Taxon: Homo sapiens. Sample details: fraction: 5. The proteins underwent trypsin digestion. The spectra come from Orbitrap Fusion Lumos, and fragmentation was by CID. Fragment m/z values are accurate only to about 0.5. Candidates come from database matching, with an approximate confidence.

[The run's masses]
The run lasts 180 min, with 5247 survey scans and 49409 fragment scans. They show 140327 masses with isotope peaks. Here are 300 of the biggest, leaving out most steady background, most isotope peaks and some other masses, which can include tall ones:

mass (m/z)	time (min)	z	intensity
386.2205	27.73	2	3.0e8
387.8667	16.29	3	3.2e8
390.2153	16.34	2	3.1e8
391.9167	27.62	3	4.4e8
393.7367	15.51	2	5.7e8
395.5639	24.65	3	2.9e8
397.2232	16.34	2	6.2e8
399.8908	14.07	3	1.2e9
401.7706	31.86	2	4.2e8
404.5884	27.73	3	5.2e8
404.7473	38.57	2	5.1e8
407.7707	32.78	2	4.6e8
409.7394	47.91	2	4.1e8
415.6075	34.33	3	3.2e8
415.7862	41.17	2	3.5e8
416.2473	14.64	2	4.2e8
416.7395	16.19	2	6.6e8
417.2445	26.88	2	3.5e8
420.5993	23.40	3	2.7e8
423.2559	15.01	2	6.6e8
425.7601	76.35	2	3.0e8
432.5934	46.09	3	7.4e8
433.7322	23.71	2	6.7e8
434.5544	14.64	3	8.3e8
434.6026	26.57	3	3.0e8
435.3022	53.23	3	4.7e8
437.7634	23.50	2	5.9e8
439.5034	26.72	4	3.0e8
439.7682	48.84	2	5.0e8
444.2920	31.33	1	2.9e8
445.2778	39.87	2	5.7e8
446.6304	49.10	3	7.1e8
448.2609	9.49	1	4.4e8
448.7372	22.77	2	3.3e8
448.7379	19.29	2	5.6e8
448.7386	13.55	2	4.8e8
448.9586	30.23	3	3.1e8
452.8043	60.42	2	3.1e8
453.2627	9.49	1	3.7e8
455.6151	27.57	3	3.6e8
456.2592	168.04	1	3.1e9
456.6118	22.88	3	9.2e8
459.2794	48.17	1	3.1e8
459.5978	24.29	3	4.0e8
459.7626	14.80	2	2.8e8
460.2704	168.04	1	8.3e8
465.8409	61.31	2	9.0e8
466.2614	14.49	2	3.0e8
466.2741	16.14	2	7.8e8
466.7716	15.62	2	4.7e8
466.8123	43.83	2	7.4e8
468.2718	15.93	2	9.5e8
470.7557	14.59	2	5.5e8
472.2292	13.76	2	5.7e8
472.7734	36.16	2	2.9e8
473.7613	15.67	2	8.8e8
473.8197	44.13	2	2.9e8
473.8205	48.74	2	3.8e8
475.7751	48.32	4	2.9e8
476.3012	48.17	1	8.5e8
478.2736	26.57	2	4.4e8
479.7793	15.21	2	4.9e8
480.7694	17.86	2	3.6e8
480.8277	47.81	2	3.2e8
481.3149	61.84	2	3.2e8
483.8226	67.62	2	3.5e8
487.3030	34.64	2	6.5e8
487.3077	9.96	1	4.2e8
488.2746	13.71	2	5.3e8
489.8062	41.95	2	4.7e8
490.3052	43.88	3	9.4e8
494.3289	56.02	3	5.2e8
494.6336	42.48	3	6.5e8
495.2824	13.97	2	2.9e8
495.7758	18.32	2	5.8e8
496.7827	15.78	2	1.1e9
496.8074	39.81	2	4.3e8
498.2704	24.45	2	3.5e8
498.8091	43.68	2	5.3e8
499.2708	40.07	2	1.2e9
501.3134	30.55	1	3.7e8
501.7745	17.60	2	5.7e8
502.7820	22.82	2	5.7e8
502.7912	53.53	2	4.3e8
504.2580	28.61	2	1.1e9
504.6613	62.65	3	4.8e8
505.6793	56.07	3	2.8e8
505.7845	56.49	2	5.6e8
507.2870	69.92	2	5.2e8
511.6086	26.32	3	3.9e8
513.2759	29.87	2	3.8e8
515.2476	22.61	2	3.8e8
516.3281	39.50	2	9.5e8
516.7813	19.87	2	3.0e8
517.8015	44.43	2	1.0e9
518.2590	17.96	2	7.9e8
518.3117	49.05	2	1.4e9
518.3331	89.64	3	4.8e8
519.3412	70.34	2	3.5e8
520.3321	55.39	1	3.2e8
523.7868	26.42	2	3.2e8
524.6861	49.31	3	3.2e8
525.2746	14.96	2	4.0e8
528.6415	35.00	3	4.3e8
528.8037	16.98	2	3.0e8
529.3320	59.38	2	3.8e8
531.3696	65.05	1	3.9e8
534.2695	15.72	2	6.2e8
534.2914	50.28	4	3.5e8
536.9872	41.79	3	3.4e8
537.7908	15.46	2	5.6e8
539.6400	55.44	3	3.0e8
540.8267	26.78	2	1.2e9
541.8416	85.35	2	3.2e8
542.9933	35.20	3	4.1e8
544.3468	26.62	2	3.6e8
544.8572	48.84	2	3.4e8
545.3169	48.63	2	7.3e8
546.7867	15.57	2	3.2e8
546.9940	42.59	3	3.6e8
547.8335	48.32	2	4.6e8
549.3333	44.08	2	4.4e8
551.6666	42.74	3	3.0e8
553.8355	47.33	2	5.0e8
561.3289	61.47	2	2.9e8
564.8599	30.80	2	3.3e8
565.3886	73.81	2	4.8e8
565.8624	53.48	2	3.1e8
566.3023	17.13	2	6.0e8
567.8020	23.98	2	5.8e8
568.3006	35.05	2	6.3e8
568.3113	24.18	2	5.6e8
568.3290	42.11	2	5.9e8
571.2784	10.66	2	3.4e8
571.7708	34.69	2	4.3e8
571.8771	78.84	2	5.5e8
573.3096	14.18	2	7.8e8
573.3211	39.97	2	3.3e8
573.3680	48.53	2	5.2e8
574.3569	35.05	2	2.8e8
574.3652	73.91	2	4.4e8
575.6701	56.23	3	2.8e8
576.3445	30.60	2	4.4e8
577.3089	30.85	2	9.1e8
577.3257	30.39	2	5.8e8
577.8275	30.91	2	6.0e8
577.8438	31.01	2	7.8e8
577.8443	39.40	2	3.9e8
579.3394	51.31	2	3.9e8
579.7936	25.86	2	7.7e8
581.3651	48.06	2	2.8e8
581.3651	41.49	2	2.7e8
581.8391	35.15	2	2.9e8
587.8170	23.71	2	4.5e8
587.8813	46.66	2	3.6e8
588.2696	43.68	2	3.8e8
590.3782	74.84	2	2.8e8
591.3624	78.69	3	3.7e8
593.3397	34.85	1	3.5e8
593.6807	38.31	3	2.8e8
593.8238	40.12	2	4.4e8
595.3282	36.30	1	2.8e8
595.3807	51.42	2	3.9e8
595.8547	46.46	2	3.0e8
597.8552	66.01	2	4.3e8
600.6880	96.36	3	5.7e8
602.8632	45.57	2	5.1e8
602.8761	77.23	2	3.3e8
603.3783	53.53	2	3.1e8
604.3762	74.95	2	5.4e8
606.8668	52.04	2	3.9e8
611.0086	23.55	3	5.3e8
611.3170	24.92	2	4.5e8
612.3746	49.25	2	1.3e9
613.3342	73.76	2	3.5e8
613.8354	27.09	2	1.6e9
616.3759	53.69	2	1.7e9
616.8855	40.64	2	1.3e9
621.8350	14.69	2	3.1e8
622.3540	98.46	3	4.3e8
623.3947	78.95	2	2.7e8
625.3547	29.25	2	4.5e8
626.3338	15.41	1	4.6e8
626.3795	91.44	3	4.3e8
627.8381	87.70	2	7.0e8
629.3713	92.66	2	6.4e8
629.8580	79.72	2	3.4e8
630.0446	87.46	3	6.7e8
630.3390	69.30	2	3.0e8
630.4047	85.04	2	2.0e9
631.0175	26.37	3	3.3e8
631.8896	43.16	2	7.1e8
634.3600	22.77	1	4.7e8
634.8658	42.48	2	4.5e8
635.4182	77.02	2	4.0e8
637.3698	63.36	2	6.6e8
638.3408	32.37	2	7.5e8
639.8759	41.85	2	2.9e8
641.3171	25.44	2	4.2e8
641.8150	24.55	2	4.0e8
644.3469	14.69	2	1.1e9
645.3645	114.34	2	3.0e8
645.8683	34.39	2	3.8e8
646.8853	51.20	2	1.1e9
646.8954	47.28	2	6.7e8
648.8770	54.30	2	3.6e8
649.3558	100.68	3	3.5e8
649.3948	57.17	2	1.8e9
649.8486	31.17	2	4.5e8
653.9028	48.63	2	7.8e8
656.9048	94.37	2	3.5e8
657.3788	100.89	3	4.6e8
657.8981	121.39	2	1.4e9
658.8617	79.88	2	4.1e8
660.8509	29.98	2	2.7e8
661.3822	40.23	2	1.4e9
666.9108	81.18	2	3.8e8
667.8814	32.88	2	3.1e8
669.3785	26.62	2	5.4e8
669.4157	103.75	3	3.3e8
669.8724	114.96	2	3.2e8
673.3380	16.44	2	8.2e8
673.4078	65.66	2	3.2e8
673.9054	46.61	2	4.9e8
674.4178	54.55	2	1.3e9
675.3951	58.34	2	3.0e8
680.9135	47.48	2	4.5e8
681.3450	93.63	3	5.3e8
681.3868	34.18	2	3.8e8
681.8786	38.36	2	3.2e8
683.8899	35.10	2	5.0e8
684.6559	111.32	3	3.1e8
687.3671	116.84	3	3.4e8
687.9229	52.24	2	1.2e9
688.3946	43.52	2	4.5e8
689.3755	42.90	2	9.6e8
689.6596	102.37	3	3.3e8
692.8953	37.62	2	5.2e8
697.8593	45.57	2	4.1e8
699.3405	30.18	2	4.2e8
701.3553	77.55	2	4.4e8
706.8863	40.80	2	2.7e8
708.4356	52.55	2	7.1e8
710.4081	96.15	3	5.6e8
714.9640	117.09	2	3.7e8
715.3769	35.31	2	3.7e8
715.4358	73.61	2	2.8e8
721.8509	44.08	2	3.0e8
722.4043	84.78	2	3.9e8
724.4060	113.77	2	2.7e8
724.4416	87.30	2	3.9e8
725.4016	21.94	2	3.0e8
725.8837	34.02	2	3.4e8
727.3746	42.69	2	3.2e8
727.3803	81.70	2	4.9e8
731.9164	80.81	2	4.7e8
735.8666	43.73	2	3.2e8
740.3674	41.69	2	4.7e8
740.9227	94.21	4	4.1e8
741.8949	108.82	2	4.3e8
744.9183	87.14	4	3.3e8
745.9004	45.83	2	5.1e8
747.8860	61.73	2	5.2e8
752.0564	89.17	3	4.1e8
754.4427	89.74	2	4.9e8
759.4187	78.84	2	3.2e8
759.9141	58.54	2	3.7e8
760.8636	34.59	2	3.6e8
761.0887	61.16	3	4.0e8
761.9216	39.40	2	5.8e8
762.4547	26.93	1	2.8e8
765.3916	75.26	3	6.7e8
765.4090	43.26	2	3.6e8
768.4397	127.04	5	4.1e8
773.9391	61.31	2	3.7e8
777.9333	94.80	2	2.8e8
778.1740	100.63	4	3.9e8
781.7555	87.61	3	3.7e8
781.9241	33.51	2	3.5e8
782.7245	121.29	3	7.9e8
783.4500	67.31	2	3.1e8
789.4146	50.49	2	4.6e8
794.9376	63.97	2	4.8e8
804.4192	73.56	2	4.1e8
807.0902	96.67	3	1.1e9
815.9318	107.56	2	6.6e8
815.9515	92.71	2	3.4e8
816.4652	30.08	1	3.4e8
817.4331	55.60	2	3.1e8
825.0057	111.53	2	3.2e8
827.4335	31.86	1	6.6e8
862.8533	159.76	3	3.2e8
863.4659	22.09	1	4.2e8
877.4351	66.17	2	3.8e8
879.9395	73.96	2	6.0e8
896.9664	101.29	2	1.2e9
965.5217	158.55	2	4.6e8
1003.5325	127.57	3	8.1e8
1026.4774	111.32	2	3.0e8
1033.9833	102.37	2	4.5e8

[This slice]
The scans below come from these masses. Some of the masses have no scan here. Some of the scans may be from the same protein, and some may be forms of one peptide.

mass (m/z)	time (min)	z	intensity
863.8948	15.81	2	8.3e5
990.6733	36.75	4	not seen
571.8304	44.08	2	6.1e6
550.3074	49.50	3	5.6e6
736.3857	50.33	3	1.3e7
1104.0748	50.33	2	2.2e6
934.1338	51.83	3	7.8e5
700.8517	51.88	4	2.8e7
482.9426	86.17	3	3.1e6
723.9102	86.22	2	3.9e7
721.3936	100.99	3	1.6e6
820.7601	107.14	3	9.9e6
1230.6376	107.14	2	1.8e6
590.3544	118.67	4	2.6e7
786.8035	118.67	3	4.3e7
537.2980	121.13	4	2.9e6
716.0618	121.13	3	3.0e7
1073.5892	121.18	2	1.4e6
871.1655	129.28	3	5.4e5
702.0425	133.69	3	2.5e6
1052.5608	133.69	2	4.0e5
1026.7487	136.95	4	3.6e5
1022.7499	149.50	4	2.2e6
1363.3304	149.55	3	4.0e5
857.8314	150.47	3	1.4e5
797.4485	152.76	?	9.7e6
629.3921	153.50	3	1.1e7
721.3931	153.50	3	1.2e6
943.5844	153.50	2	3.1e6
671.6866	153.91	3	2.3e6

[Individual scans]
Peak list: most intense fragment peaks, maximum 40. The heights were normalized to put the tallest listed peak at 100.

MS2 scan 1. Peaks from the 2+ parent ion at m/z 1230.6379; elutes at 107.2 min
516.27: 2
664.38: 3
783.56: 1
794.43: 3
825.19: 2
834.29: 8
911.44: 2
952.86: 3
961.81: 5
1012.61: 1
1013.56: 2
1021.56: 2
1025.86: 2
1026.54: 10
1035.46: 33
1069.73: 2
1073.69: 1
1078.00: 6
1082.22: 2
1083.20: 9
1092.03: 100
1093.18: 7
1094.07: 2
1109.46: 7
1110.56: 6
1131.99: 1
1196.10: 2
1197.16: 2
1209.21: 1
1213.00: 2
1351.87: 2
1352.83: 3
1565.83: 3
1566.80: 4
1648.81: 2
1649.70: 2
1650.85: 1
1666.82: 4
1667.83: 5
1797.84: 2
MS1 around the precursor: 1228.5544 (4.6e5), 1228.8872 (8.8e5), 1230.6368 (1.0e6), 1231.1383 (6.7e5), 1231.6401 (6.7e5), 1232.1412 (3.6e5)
Candidate: (tmt)-VYGDENSDK(tmt)VTPGTFIPY 99%
Assigned peaks: 664.38: b4, 794.43: y7, 1035.46: b15^2, 1092.03: b16^2, 1109.46: b8, 1110.56: b8+i, 1351.87: y10, 1565.83: b10, 1648.81: b11-18, 1649.70: b11-18+i, 1666.82: b11, 1667.83: y13

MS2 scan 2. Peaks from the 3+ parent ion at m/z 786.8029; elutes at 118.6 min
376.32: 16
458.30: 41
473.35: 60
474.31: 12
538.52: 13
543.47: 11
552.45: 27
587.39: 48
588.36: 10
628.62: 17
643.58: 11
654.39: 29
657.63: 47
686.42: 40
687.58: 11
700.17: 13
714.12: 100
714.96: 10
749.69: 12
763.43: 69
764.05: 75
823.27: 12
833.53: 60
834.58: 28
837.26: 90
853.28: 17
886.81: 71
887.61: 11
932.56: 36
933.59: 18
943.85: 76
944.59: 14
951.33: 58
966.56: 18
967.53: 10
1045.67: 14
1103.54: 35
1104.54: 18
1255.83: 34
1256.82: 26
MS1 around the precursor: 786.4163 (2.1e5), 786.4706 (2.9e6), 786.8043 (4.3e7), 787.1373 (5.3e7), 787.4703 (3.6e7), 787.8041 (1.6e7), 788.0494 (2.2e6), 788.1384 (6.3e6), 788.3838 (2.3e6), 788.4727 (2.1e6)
Candidate: (tmt)-IDPVPNTHPLLVFVNPK(tmt) 99%
Assigned peaks: 376.32: y1, 458.30: b2, 473.35: y2, 474.31: y2+i, 543.47: b8-18^2, 552.45: b8^2, 587.39: y3, 588.36: y3+i, 628.62: y9^2, 654.39: b4, 657.63: b10^2, 686.42: y4, 687.58: y4+i, 714.12: b11^2, 763.43: b12^2, 833.53: y5, 834.58: y5+i, 837.26: b13^2, 853.28: y13^2, 886.81: b14^2, 932.56: y6, 933.59: y6+i, 943.85: b15^2, 951.33: y15^2, 966.56: b7, 967.53: b7+i, 1045.67: y7, 1103.54: b8, 1104.54: b8+i, 1255.83: y9, 1256.82: y9+i

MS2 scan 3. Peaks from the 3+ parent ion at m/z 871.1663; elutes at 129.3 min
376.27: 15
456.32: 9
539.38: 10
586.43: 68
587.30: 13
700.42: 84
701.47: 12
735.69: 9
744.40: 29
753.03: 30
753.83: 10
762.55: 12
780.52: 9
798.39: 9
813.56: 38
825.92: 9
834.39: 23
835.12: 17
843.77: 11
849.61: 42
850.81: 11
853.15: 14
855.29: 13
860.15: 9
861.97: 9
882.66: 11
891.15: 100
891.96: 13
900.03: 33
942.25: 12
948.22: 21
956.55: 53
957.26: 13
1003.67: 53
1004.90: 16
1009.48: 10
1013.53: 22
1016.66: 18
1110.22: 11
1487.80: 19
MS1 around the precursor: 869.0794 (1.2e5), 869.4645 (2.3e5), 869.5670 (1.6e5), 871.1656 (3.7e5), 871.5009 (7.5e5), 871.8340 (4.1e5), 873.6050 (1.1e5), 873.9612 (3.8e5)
Candidate: (tmt)-FPTLTNINENNPTLLNPIK(tmt) 90%
Assigned peaks: 376.27: y1, 456.32: b2-18, 586.43: y3, 587.30: y3+i, 700.42: y4, 701.47: y4+i, 735.69: b11-18^2, 744.40: b11^2, 798.39: y12^2, 813.56: y5, 834.39: b13-18^2, 843.77: b13^2, 855.29: y13^2, 891.15: b14-18^2, 900.03: b14^2, 956.55: b15^2, 1013.53: b16^2, 1016.66: b7, 1487.80: b11

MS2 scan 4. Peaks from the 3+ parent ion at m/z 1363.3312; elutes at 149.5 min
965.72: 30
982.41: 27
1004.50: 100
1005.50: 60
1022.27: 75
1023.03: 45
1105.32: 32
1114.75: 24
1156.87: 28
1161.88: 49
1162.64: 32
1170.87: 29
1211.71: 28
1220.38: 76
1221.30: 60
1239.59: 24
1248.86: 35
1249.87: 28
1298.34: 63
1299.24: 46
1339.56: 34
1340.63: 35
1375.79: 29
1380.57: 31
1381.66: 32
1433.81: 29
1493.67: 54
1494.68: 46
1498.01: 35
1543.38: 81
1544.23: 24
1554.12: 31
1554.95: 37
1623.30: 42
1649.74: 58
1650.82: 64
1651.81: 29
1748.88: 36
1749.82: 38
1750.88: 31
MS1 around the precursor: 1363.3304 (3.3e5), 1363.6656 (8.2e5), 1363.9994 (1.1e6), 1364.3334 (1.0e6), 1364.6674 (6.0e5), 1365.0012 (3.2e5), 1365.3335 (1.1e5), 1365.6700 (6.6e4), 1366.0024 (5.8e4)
Candidate: (ac)-MEATLEQHLEDTMK(tmt)NPSIVGVLC(cam)TDSQGLNLGC(cam)R 90%
Assigned peaks: 982.41: b8, 1004.50: y9, 1005.50: y9+i, 1022.27: b15^2, 1170.87: b18^2, 1220.38: b19^2 or y11, 1248.86: b20^2, 1298.34: b21^2, 1339.56: b11, 1340.63: b11+i, 1380.57: y12, 1381.66: y12+i, 1493.67: y13, 1494.68: y13+i, 1554.12: y26^2, 1649.74: y15, 1650.82: y15+i, 1748.88: y16, 1749.82: y16+i

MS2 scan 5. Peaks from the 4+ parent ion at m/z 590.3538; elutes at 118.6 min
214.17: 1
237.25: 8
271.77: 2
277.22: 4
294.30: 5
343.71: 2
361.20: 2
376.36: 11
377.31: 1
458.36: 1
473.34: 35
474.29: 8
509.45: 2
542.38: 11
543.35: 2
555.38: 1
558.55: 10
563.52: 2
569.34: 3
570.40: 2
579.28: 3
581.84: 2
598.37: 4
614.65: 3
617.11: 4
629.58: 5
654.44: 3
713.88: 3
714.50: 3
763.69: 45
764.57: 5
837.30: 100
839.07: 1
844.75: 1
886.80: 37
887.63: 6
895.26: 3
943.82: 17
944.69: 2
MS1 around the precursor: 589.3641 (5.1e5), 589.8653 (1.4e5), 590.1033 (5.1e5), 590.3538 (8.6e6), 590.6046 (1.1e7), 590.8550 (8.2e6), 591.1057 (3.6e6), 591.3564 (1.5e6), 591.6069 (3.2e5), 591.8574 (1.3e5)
Same neutral mass as scan 2, at another charge and at about the same time. The peaks in common include scan 2's b4, b11^2, b12^2, b13^2, b14^2, b15^2, y1 and y2.
Candidate: (tmt)-IDPVPNTHPLLVFVNPK(tmt) 99%
Assigned peaks: 237.25: y2^2, 294.30: y3^2, 376.36: y1, 377.31: y1+i, 458.36: b2, 473.34: y2, 474.29: y2+i, 555.38: b3, 654.44: b4, 713.88: b11^2, 763.69: b12^2, 837.30: b13^2, 886.80: b14^2, 943.82: b15^2

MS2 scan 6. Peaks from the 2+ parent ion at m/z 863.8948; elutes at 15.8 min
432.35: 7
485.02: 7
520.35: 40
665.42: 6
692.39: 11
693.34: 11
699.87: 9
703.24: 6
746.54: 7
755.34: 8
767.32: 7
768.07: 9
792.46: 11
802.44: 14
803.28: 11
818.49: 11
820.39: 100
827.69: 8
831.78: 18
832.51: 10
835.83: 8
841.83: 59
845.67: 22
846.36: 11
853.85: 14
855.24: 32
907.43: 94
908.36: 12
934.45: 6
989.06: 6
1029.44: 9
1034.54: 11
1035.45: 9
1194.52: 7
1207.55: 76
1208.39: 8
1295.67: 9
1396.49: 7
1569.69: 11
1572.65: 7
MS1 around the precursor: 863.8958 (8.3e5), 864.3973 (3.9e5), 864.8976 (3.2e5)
Candidate: (tmt)-TTTC(cam)VDQGDSSGNR 99%
Assigned peaks: 432.35: b2, 520.35: y5, 665.42: a4, 692.39: y7, 792.46: b5, 802.44: y8-18, 820.39: y8, 855.24: p-18^2, 907.43: b6, 908.36: b6+i, 1034.54: y10, 1194.52: y11, 1207.55: b9, 1208.39: b9+i, 1295.67: y12, 1396.49: y13

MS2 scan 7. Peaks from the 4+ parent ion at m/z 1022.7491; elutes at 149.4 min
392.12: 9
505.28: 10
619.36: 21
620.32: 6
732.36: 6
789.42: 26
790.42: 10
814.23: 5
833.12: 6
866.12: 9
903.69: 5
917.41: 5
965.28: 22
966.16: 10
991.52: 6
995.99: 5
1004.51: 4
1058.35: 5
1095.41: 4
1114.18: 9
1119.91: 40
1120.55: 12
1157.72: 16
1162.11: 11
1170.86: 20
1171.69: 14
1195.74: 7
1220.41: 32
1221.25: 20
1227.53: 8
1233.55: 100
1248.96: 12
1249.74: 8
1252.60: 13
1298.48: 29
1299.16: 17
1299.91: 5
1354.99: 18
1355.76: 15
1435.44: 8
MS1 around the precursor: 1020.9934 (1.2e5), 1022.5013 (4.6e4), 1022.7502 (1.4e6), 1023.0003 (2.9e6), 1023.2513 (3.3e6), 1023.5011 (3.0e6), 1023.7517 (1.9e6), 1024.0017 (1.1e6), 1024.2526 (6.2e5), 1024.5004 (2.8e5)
Same neutral mass as scan 4, at another charge and at about the same time. The peaks in common include scan 4's b18^2, b20^2, b21^2 and y9.
Candidate: (ac)-MEATLEQHLEDTMK(tmt)NPSIVGVLC(cam)TDSQGLNLGC(cam)R 99%
Assigned peaks: 392.12: y3, 505.28: y4, 619.36: y5, 620.32: y5+i, 732.36: y6, 789.42: y7, 790.42: y7+i, 866.12: b21^3 or y16-18^2, 903.69: b22^3, 917.41: y8, 965.28: b14^2 or b8-17, 1004.51: y9, 1095.41: b9, 1114.18: b17^2, 1119.91: b28^3, 1170.86: b18^2, 1220.41: b19^2 or y11, 1248.96: b20^2, 1298.48: b21^2, 1354.99: b22^2

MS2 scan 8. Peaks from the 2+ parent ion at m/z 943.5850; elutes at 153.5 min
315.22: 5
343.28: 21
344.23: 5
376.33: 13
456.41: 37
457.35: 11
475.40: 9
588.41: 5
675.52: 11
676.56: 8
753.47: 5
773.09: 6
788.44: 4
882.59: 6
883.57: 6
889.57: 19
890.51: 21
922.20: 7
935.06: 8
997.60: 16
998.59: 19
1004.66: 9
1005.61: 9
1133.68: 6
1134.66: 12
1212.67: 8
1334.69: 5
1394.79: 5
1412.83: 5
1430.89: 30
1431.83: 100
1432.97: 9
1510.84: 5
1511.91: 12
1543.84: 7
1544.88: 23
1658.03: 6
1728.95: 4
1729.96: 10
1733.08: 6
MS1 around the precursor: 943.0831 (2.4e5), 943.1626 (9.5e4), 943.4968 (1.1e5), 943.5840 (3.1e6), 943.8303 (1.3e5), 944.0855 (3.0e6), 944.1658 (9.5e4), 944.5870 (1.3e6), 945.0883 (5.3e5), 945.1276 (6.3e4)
Candidate: (tmt)-ILPSLEDTLSLVK(tmt) 99%
Assigned peaks: 315.22: a1, 343.28: b1, 376.33: y1, 456.41: b2, 475.40: y2, 588.41: y3, 675.52: y4, 753.47: b5, 788.44: y5, 882.59: b6, 889.57: y6, 997.60: b7, 1004.66: y7, 1133.68: y8, 1394.79: b11-17, 1412.83: y11-18, 1430.89: y11, 1510.84: b12, 1543.84: y12

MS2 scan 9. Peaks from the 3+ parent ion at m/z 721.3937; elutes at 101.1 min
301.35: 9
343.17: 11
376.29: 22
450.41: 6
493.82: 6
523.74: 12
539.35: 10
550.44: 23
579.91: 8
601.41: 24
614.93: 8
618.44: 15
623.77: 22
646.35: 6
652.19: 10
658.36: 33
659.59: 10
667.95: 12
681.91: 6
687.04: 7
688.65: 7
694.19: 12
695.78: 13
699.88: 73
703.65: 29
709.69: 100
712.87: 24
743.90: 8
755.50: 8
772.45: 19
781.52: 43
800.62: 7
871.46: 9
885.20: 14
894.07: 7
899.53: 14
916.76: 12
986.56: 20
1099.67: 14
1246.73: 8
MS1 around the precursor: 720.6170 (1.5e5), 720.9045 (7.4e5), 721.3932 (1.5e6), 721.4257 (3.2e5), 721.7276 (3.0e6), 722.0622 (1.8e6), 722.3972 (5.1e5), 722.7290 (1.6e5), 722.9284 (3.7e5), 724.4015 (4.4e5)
Candidate: (tmt)-LPVGGFADLM(ox)GSNGPQK(tmt) 99%
Assigned peaks: 301.35: y3^2, 343.17: b1, 376.29: y1, 493.82: b8^2, 523.74: y8-17^2 or y8-18^2, 539.35: b3, 550.44: b9^2, 579.91: y9-18^2, 601.41: y3, 614.93: b10-18^2, 623.77: b10^2, 646.35: y10^2, 652.19: b11^2, 658.36: y4, 681.91: y11^2, 687.04: b12-18^2, 695.78: b12^2, 743.90: b13-18^2, 755.50: y12^2, 772.45: y5, 781.52: b14^2, 800.62: b6, 871.46: b7, 885.20: b16-18^2, 894.07: b16^2, 899.53: y7-17, 986.56: b8, 1099.67: b9, 1246.73: b10

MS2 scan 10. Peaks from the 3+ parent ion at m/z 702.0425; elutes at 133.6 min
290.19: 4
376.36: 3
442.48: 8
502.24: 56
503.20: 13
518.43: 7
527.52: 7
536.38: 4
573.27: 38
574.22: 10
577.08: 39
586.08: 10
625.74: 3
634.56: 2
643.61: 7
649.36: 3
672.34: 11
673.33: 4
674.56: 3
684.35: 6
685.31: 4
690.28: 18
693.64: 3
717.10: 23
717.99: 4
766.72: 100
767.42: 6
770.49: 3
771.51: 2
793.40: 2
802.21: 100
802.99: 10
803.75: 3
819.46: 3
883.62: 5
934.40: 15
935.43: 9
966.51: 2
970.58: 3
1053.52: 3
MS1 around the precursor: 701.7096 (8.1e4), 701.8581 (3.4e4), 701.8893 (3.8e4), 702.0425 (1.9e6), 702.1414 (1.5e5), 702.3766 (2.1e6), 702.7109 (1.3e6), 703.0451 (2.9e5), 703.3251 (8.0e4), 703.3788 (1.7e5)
Candidate: (tmt)-VVNEVLSTVDFVAPDDR 99%
Assigned peaks: 290.19: y2, 442.48: b6^2, 502.24: y4, 503.20: y4+i, 527.52: b8-18^2, 536.38: b8^2, 573.27: y5, 574.22: y5+i, 577.08: b9-18^2, 586.08: b9^2, 634.56: b10-18^2, 672.34: y6, 673.33: y6+i, 717.10: b11^2, 766.72: b12^2, 770.49: b5, 802.21: b13^2, 819.46: y7, 883.62: b6, 934.40: y8, 935.43: y8+i, 970.58: b7

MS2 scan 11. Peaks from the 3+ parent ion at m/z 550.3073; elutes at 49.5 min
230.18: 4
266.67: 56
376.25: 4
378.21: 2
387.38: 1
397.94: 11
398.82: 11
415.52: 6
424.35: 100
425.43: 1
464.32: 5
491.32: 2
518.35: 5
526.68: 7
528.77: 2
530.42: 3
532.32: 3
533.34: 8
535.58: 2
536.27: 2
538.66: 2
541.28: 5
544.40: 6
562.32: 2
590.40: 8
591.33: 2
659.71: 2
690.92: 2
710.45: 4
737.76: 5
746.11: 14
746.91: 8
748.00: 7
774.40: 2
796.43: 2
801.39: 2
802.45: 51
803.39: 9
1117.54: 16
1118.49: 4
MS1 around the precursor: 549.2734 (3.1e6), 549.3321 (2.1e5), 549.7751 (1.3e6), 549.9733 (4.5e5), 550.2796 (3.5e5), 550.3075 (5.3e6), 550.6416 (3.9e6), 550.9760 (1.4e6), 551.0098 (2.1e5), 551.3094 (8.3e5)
Candidate: (tmt)-TC(cam)VPDLSDK(tmt)R 99%
Assigned peaks: 266.67: y2^2, 415.52: y5-18^2, 424.35: y5^2, 491.32: b2, 530.42: y7^2, 532.32: y2, 544.40: p-18^3, 590.40: b3, 591.33: b3+i, 802.45: b5, 803.39: b5+i, 1117.54: b8, 1118.49: b8+i

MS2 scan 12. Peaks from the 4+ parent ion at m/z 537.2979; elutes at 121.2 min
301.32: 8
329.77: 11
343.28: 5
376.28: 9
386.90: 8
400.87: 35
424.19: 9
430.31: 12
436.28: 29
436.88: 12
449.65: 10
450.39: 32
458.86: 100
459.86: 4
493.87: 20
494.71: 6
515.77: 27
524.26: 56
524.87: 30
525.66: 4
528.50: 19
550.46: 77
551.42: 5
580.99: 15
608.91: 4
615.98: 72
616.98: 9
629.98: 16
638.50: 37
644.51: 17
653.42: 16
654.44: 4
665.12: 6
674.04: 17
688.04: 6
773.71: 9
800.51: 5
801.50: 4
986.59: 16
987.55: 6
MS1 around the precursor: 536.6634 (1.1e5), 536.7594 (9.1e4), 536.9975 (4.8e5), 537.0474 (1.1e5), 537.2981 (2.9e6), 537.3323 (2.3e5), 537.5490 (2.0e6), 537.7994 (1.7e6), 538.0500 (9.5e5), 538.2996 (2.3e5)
Against scan 9, this peptide measures about 16.00 Da lighter. Recurring here: that scan's b1, b6, b8, b8^2, b9^2, y1 and y3^2. Shifted by that mass, divided by the ion's charge: that scan's b10^2 to 615.98, b11^2 to 644.51, b12^2 to 688.04, b14^2 to 773.71, y10^2 to 638.50.
Candidate: (tmt)-LPVGGFADLMGSNGPQK(tmt) 99%
Assigned peaks: 301.32: y3^2, 329.77: y4^2, 343.28: b1, 376.28: y1, 386.90: y5^2, 400.87: b6^2, 430.31: y6^2, 436.28: b7^2, 458.86: y7^2, 493.87: b8^2, 524.26: y8^2, 550.46: b9^2, 580.99: y9^2, 615.98: b10^2, 638.50: y10^2, 644.51: b11^2, 653.42: b5, 654.44: b5+i, 674.04: y11^2, 688.04: b12^2, 773.71: b14^2, 800.51: b6, 986.59: b8, 987.55: b8+i

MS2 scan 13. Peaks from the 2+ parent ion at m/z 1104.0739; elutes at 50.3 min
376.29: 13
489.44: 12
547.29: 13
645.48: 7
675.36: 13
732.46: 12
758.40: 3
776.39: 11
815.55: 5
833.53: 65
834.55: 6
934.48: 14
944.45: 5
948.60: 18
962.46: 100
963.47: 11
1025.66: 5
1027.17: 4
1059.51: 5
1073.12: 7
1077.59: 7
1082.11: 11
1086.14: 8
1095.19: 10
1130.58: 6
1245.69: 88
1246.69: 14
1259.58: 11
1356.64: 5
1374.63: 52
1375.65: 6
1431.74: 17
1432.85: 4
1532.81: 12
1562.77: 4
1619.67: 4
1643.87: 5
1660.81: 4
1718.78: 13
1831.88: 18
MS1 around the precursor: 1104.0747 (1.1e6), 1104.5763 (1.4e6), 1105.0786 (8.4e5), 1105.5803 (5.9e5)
Candidate: (tmt)-TSEQTGEPAEDTSGVIK(tmt) 99%
Assigned peaks: 376.29: y1, 489.44: y2, 547.29: b3, 645.48: y4, 675.36: b4, 732.46: y5, 758.40: b5-18, 776.39: b5, 833.53: y6, 834.55: y6+i, 934.48: a7, 944.45: b7-18, 948.60: y7, 962.46: b7, 963.47: b7+i, 1059.51: b8, 1077.59: y8, 1095.19: p-18^2, 1130.58: b9, 1245.69: y10, 1246.69: y10+i, 1259.58: b10, 1374.63: b11 or y11, 1431.74: y12, 1432.85: y12+i, 1532.81: y13, 1562.77: b13, 1619.67: b14, 1643.87: y14-17, 1660.81: y14, 1718.78: b15, 1831.88: b16

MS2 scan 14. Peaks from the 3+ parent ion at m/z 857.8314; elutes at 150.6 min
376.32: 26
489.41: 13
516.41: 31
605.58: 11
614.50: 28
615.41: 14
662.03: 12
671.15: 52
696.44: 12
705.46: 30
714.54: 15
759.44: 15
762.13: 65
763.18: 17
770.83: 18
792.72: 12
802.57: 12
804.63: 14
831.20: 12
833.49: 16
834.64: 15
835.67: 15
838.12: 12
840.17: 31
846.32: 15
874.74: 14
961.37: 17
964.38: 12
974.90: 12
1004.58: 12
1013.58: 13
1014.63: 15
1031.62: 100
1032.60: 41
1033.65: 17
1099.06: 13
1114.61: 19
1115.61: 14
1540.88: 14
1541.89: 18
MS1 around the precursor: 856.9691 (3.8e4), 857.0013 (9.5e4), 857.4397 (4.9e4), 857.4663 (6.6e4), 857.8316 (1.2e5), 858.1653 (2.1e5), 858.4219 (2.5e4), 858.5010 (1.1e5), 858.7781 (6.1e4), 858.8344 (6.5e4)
Candidate: (tmt)-LWVGTGN(deam)GVIISIPLTETNK(tmt) 50%
Assigned peaks: 376.32: y1, 516.41: y7^2, 605.58: b10-18^2, 614.50: b10^2, 662.03: b11-18^2, 671.15: b11^2, 705.46: b12-18^2, 714.54: b12^2, 762.13: b13-18^2, 770.83: b13^2 or y12-17^2, 1014.63: y7-17, 1031.62: y7, 1032.60: y7+i, 1099.06: b19^2, 1114.61: b9, 1115.61: b9+i, 1540.88: b13

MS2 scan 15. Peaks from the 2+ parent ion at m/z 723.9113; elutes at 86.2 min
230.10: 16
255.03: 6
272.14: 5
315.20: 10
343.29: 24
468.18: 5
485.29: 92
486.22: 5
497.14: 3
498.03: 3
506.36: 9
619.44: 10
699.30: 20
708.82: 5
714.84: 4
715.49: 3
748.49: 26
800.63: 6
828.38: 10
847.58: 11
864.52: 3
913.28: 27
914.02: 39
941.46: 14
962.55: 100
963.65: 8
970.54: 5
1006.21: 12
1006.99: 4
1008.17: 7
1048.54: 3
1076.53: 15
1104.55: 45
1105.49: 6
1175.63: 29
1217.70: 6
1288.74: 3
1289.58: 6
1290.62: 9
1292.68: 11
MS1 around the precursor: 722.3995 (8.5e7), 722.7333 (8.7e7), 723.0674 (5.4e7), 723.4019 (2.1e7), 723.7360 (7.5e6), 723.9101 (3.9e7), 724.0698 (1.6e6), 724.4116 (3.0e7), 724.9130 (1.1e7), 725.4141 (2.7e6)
Candidate: (tmt)-IYLEVDNVPR 99%
Assigned peaks: 272.14: y2, 315.20: a1, 343.29: b1, 468.18: y4-17, 485.29: y4, 486.22: y4+i, 506.36: b2, 619.44: b3, 699.30: y6, 714.84: p-18^2, 748.49: b4, 828.38: y7, 847.58: b5, 941.46: y8, 962.55: b6, 963.65: b6+i, 1048.54: a7, 1076.53: b7, 1104.55: y9, 1105.49: y9+i, 1175.63: b8

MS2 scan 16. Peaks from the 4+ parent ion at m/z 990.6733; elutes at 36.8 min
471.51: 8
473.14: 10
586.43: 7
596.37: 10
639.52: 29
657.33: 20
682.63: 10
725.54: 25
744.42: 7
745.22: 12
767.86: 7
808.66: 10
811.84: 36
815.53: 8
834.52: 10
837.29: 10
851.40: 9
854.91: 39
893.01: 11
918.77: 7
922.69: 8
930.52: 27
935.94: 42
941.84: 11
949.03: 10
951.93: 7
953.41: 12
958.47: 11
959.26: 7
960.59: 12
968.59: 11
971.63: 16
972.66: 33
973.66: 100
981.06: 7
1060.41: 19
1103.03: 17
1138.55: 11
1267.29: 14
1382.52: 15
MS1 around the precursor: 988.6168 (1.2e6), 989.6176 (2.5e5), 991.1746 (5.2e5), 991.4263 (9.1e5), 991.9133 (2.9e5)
Candidate: unidentified

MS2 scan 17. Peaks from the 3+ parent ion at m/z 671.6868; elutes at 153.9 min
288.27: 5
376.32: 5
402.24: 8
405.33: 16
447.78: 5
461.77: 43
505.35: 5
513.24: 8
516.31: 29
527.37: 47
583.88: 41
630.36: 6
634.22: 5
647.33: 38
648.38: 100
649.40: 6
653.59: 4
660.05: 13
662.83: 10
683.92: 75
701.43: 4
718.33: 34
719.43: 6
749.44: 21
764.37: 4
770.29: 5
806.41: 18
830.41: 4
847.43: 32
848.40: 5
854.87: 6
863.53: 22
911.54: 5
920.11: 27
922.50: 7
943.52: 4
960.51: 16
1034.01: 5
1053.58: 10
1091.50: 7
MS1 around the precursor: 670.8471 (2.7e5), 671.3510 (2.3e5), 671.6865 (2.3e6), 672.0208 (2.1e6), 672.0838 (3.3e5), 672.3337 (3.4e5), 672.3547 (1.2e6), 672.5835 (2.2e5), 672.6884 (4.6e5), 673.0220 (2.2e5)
Candidate: (tmt)-DHVLDLMLEAMNNLR 99%
Assigned peaks: 288.27: y2, 402.24: y3, 405.33: b5^2, 461.77: b6^2, 516.31: y4, 527.37: b7^2, 583.88: b8^2, 630.36: y5-17, 647.33: y5, 648.38: b9^2, 660.05: y11^2, 683.92: b10^2, 701.43: y6-17, 718.33: y6, 719.43: y6+i, 749.44: b11^2, 806.41: b12^2, 830.41: y7-17, 847.43: y7, 848.40: y7+i, 863.53: b13^2, 920.11: b14^2, 922.50: b6, 943.52: y8-17, 960.51: y8, 1053.58: b7, 1091.50: y9

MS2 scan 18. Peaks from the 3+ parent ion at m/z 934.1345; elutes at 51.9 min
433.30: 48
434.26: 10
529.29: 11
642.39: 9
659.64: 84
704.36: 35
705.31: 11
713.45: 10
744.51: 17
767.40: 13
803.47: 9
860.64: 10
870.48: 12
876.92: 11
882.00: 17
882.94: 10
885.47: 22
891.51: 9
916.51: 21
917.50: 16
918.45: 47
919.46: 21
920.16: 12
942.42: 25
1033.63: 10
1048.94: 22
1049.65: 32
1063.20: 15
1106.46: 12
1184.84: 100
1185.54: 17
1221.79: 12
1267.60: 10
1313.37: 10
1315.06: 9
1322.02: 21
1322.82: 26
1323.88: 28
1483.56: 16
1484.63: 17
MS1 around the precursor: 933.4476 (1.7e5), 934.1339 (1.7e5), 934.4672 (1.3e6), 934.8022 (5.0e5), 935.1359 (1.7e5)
Candidate: (tmt)-ETEDVDYGETDFHK(tmt)QDGK(tmt) 99%
Assigned peaks: 433.30: y2, 434.26: y2+i, 659.64: y7^2, 704.36: b4, 705.31: b4+i, 767.40: y9^2, 803.47: b5, 860.64: y11^2, 918.45: b6, 919.46: b6+i, 942.42: y12^2, 1033.63: y5, 1048.94: y14^2, 1063.20: b14^2, 1106.46: y15^2, 1184.84: b16^2, 1221.79: y17^2, 1267.60: b9, 1483.56: b11, 1484.63: b11+i

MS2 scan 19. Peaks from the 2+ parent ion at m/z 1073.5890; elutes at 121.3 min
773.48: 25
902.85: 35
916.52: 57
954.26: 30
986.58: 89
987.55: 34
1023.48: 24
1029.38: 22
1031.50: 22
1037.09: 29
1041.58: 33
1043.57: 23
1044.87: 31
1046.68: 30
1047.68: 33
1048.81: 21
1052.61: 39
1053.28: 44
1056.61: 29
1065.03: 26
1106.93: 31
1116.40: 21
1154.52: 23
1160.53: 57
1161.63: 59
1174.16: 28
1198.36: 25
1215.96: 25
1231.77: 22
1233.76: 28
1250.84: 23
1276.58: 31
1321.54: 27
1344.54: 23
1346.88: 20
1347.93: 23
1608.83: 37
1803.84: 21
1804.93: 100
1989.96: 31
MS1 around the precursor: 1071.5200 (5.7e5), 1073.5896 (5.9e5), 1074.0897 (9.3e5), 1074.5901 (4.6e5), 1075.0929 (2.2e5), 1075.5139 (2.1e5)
Candidate: (tmt)-LPVGGFADLMGSNGPQK(tmt) 90%
Assigned peaks: 902.85: y16^2, 916.52: y7, 986.58: b8, 987.55: b8+i, 1047.68: y8, 1048.81: y8+i, 1160.53: y9, 1346.88: y11, 1803.84: y16

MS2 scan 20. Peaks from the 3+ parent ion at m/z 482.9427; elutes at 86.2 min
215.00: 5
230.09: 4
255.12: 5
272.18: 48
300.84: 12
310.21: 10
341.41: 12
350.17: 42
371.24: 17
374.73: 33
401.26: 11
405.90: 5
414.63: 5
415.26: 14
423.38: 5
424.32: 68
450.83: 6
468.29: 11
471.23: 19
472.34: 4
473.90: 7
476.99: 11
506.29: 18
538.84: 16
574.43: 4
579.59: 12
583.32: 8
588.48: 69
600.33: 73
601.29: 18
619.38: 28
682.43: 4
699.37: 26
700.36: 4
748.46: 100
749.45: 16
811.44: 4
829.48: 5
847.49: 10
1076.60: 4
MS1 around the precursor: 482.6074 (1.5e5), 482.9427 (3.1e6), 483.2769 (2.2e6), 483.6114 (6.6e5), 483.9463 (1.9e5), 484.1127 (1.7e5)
The same neutral mass as scan 15, at another charge and at about the same time. Recurring here: scan 15's b2, b3, b4, b5, b7, y2 and y6.
Candidate: (tmt)-IYLEVDNVPR 99%
Assigned peaks: 255.12: y2-17, 272.18: y2, 300.84: y5^2, 310.21: b3^2, 341.41: y6-18^2, 350.17: y6^2, 371.24: y3, 374.73: b4^2, 405.90: y7-18^2, 414.63: y7^2, 424.32: b5^2, 468.29: y4-17, 471.23: y8^2, 476.99: p-18^3, 506.29: b2, 538.84: b7^2, 579.59: b8-18^2, 583.32: y5-17, 588.48: b8^2, 600.33: y5, 601.29: y5+i, 619.38: b3, 682.43: y6-17, 699.37: y6, 700.36: y6+i, 748.46: b4, 749.45: b4+i, 811.44: y7-17, 829.48: b5-18, 847.49: b5, 1076.60: b7

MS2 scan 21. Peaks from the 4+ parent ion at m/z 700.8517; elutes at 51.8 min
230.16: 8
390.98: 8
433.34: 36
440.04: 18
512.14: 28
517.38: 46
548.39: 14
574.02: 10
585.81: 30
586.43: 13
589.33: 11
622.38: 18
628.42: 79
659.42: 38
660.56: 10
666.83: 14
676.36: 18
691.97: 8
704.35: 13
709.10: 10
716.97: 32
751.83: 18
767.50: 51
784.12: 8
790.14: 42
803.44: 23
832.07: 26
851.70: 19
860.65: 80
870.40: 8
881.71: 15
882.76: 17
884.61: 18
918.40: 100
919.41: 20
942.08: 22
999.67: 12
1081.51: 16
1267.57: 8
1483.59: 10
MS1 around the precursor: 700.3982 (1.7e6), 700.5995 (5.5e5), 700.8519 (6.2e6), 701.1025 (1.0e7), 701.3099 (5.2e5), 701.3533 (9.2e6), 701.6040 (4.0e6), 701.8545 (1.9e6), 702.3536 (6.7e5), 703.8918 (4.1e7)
Same neutral mass as scan 18, in a different charge state and at about the same time. Recurring here: scan 18's b5, b6, b9, b11, y2, y9^2, y11^2 and y12^2.
Candidate: (tmt)-ETEDVDYGETDFHK(tmt)QDGK(tmt) 99%
Assigned peaks: 433.34: y2, 512.14: y9^3, 517.38: y5^2, 548.39: y3, 574.02: y11^3, 585.81: y6^2, 589.33: b3, 628.42: y12^3, 659.42: y7^2 or y4-17, 666.83: y13^3, 676.36: y4 or a4, 704.35: b4, 709.10: b14^3, 716.97: y8^2, 751.83: b15^3, 767.50: y9^2, 790.14: b16^3, 803.44: b5, 832.07: y10^2, 851.70: y11-18^2, 860.65: y11^2, 884.61: b13^2, 918.40: b6, 919.41: b6+i, 942.08: y12^2, 999.67: y13^2, 1081.51: b7, 1267.57: b9, 1483.59: b11

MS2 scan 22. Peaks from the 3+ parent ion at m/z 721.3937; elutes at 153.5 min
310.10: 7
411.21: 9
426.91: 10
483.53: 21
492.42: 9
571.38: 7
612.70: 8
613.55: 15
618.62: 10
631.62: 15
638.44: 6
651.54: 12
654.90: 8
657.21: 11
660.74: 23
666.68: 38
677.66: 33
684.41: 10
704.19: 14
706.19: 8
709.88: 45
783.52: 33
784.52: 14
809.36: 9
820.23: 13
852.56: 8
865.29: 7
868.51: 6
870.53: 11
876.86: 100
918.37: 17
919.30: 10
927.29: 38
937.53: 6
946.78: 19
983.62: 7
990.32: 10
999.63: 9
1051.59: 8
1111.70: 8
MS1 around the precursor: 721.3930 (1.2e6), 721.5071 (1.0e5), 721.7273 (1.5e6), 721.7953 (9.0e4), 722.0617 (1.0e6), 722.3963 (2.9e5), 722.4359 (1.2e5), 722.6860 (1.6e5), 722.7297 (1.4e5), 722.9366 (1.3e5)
Candidate: (tmt)-IDLLVSLQNQGNNLTGSF 99%
Assigned peaks: 310.10: y3, 411.21: y4, 492.42: b7^2, 571.38: b3, 613.55: b9^2, 638.44: y6, 677.66: b10^2, 684.41: b4, 706.19: b11^2, 783.52: b5, 784.52: b5+i, 809.36: y8, 820.23: b13^2, 852.56: b6-18, 870.53: b6, 876.86: b14^2, 927.29: b15^2, 937.53: y9, 946.78: b16-18^2, 983.62: b7, 1051.59: y10, 1111.70: b8

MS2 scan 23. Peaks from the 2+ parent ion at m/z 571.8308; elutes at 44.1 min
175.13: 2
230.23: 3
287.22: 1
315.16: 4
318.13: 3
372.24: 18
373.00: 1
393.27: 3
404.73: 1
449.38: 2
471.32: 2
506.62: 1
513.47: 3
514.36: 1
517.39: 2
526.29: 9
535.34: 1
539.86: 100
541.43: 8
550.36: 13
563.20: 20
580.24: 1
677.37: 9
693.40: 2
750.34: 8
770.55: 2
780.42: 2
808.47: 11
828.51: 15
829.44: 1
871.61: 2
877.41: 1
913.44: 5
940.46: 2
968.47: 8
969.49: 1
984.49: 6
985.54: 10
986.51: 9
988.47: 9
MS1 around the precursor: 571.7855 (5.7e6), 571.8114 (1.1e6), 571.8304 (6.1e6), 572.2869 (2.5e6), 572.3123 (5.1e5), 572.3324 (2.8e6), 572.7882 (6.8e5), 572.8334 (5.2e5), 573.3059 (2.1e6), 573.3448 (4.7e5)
Candidate: (tmt)-GILPM(ox)NPR 90%
Assigned peaks: 175.13: y1, 372.24: a2 or y6^2, 513.47: b3, 514.36: b3+i, 968.47: b7, 969.49: b7+i

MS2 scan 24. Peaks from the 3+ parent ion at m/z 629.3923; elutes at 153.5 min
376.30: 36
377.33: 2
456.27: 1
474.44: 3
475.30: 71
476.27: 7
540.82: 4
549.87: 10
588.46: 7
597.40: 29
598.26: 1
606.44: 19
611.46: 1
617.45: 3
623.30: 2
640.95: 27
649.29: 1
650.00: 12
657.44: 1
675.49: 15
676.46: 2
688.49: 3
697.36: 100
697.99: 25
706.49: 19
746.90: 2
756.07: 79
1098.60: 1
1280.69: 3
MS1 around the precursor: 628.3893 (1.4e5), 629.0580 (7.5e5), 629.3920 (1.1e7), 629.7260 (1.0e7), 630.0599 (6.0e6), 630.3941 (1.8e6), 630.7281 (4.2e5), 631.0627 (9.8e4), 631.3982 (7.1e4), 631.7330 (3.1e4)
The same neutral mass as scan 8, in a different charge state and at about the same time. Shared peaks include scan 8's y1, y2, y3 and y4.
Candidate: (tmt)-ILPSLEDTLSLVK(tmt) 99%
Assigned peaks: 376.30: y1, 377.33: y1+i, 475.30: y2, 476.27: y2+i, 540.82: b8-18^2, 549.87: b8^2, 588.46: y3, 597.40: b9-18^2, 606.44: b9^2, 640.95: b10-18^2, 650.00: b10^2, 675.49: y4, 676.46: y4+i, 697.36: b11-18^2, 706.49: b11^2, 756.07: b12^2, 1098.60: b8, 1280.69: b10-18

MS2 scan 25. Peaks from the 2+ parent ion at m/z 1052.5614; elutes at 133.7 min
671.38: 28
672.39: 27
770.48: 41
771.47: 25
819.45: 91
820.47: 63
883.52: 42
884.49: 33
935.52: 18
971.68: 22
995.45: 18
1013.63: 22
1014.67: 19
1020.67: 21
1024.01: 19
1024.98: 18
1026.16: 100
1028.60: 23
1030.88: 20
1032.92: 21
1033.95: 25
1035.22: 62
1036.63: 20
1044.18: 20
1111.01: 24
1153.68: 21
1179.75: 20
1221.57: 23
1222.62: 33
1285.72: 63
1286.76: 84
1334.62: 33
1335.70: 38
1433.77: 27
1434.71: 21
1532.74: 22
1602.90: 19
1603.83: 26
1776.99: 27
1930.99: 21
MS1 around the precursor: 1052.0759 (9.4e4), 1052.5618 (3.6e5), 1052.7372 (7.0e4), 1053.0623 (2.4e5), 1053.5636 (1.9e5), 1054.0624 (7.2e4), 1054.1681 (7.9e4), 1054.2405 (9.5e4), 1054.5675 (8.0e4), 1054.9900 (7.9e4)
Same neutral mass as scan 10, at another charge and at about the same time. The peaks in common include scan 10's b5, b6, y6 and y7.
Candidate: (tmt)-VVNEVLSTVDFVAPDDR 90%
Assigned peaks: 671.38: b4, 672.39: y6, 770.48: b5, 771.47: b5+i, 819.45: y7, 883.52: b6, 1153.68: b9-17, 1221.57: y11, 1285.72: b10, 1334.62: y12, 1433.77: y13, 1434.71: y13+i, 1602.90: b13

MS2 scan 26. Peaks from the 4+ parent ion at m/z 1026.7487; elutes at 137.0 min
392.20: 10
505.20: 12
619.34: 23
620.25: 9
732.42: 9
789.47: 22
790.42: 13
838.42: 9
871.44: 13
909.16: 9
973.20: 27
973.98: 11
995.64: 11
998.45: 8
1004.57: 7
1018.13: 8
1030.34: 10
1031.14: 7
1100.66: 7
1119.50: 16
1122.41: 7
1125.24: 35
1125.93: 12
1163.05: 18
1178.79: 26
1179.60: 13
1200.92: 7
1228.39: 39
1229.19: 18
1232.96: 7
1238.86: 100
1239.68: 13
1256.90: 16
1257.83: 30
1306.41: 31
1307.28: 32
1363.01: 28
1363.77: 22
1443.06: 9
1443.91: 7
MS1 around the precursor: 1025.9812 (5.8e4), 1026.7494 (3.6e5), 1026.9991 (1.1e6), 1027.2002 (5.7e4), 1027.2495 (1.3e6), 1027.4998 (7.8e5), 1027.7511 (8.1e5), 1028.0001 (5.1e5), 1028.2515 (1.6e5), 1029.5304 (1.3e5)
Against scan 4, the neutral mass is about 15.99 Da heavier. Shared peaks include that scan's y9. Shifted by that mass, divided by the ion's charge: scan 4's b8 to 998.45, b18^2 to 1178.79, b20^2 to 1256.90, b21^2 to 1306.41.
Candidate: (ac)-M(ox)EATLEQHLEDTMK(tmt)NPSIVGVLC(cam)TDSQGLNLGC(cam)R 75% / (ac)-MEATLEQHLEDTM(ox)K(tmt)NPSIVGVLC(cam)TDSQGLNLGC(cam)R 25%
Assigned peaks (best match): 392.20: y3, 505.20: y4, 619.34: y5, 620.25: y5+i, 732.42: y6, 789.47: y7, 790.42: y7+i, 838.42: b20^3, 871.44: b21^3, 909.16: b22^3, 973.20: b14^2, 998.45: b8, 1004.57: y9, 1030.34: b15^2 or y26-18^3, 1119.50: y10, 1122.41: b17^2, 1178.79: b18^2, 1200.92: b30^3, 1228.39: b19^2, 1256.90: b20^2, 1306.41: b21^2, 1363.01: b22^2, 1443.06: b23^2

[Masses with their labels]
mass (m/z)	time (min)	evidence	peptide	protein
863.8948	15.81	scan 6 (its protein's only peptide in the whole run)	(tmt)-TTTC(cam)VDQGDSSGNR	ALOXE3 (rests on one peptide)
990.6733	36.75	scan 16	unassigned	-
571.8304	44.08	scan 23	(tmt)-GILPM(ox)NPR	CNOT2
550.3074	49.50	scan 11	(tmt)-TC(cam)VPDLSDK(tmt)R	DGKA
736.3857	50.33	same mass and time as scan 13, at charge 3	(tmt)-TSEQTGEPAEDTSGVIK(tmt)	DUS2
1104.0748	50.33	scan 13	(tmt)-TSEQTGEPAEDTSGVIK(tmt)	DUS2
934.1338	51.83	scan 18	(tmt)-ETEDVDYGETDFHK(tmt)QDGK(tmt)	TMEM40
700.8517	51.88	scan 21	(tmt)-ETEDVDYGETDFHK(tmt)QDGK(tmt)	TMEM40
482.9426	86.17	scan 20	(tmt)-IYLEVDNVPR	DGKA
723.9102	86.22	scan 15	(tmt)-IYLEVDNVPR	DGKA
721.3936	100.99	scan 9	(tmt)-LPVGGFADLM(ox)GSNGPQK(tmt)	ITCH
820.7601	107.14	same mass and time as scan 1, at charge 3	(tmt)-VYGDENSDK(tmt)VTPGTFIPY	SPAG9
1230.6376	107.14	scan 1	(tmt)-VYGDENSDK(tmt)VTPGTFIPY	SPAG9
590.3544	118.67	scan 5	(tmt)-IDPVPNTHPLLVFVNPK(tmt)	DGKA
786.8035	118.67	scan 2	(tmt)-IDPVPNTHPLLVFVNPK(tmt)	DGKA
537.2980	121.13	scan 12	(tmt)-LPVGGFADLMGSNGPQK(tmt)	ITCH
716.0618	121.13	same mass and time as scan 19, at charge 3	(tmt)-LPVGGFADLMGSNGPQK(tmt)	ITCH
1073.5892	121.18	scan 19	(tmt)-LPVGGFADLMGSNGPQK(tmt)	ITCH
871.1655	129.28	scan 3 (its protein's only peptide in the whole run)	(tmt)-FPTLTNINENNPTLLNPIK(tmt)	MT-ND5 (rests on one peptide)
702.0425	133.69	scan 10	(tmt)-VVNEVLSTVDFVAPDDR	DUS2
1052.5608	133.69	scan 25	(tmt)-VVNEVLSTVDFVAPDDR	DUS2
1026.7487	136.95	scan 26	(ac)-M(ox)EATLEQHLEDTMK(tmt)NPSIVGVLC(cam)TDSQGLNLGC(cam)R (site uncertain)	LAMTOR5
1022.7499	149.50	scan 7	(ac)-MEATLEQHLEDTMK(tmt)NPSIVGVLC(cam)TDSQGLNLGC(cam)R	LAMTOR5
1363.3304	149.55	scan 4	(ac)-MEATLEQHLEDTMK(tmt)NPSIVGVLC(cam)TDSQGLNLGC(cam)R	LAMTOR5
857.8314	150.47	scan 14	(tmt)-LWVGTGN(deam)GVIISIPLTETNK(tmt) (uncertain)	SPAG9, if the peptide is right
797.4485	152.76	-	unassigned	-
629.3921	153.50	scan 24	(tmt)-ILPSLEDTLSLVK(tmt)	DUS2
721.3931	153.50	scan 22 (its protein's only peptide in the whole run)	(tmt)-IDLLVSLQNQGNNLTGSF	NFAT5 (rests on one peptide)
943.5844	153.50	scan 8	(tmt)-ILPSLEDTLSLVK(tmt)	DUS2
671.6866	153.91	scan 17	(tmt)-DHVLDLMLEAMNNLR	GALNT6

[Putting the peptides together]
- Scans 2, 5, 11, 15 and 20: 3 peptides of Diacylglycerol kinase alpha (DGKA, P23743). These scans cover residues 59-68, 368-384 and 644-653 of its 735 residues.
- Scans 8, 10, 13, 24 and 25: 3 peptides of tRNA-dihydrouridine(20) synthase [NAD(P)+]-like (DUS2, Q9NX74). These scans cover residues 55-71, 158-170 and 338-354 of its 493 residues.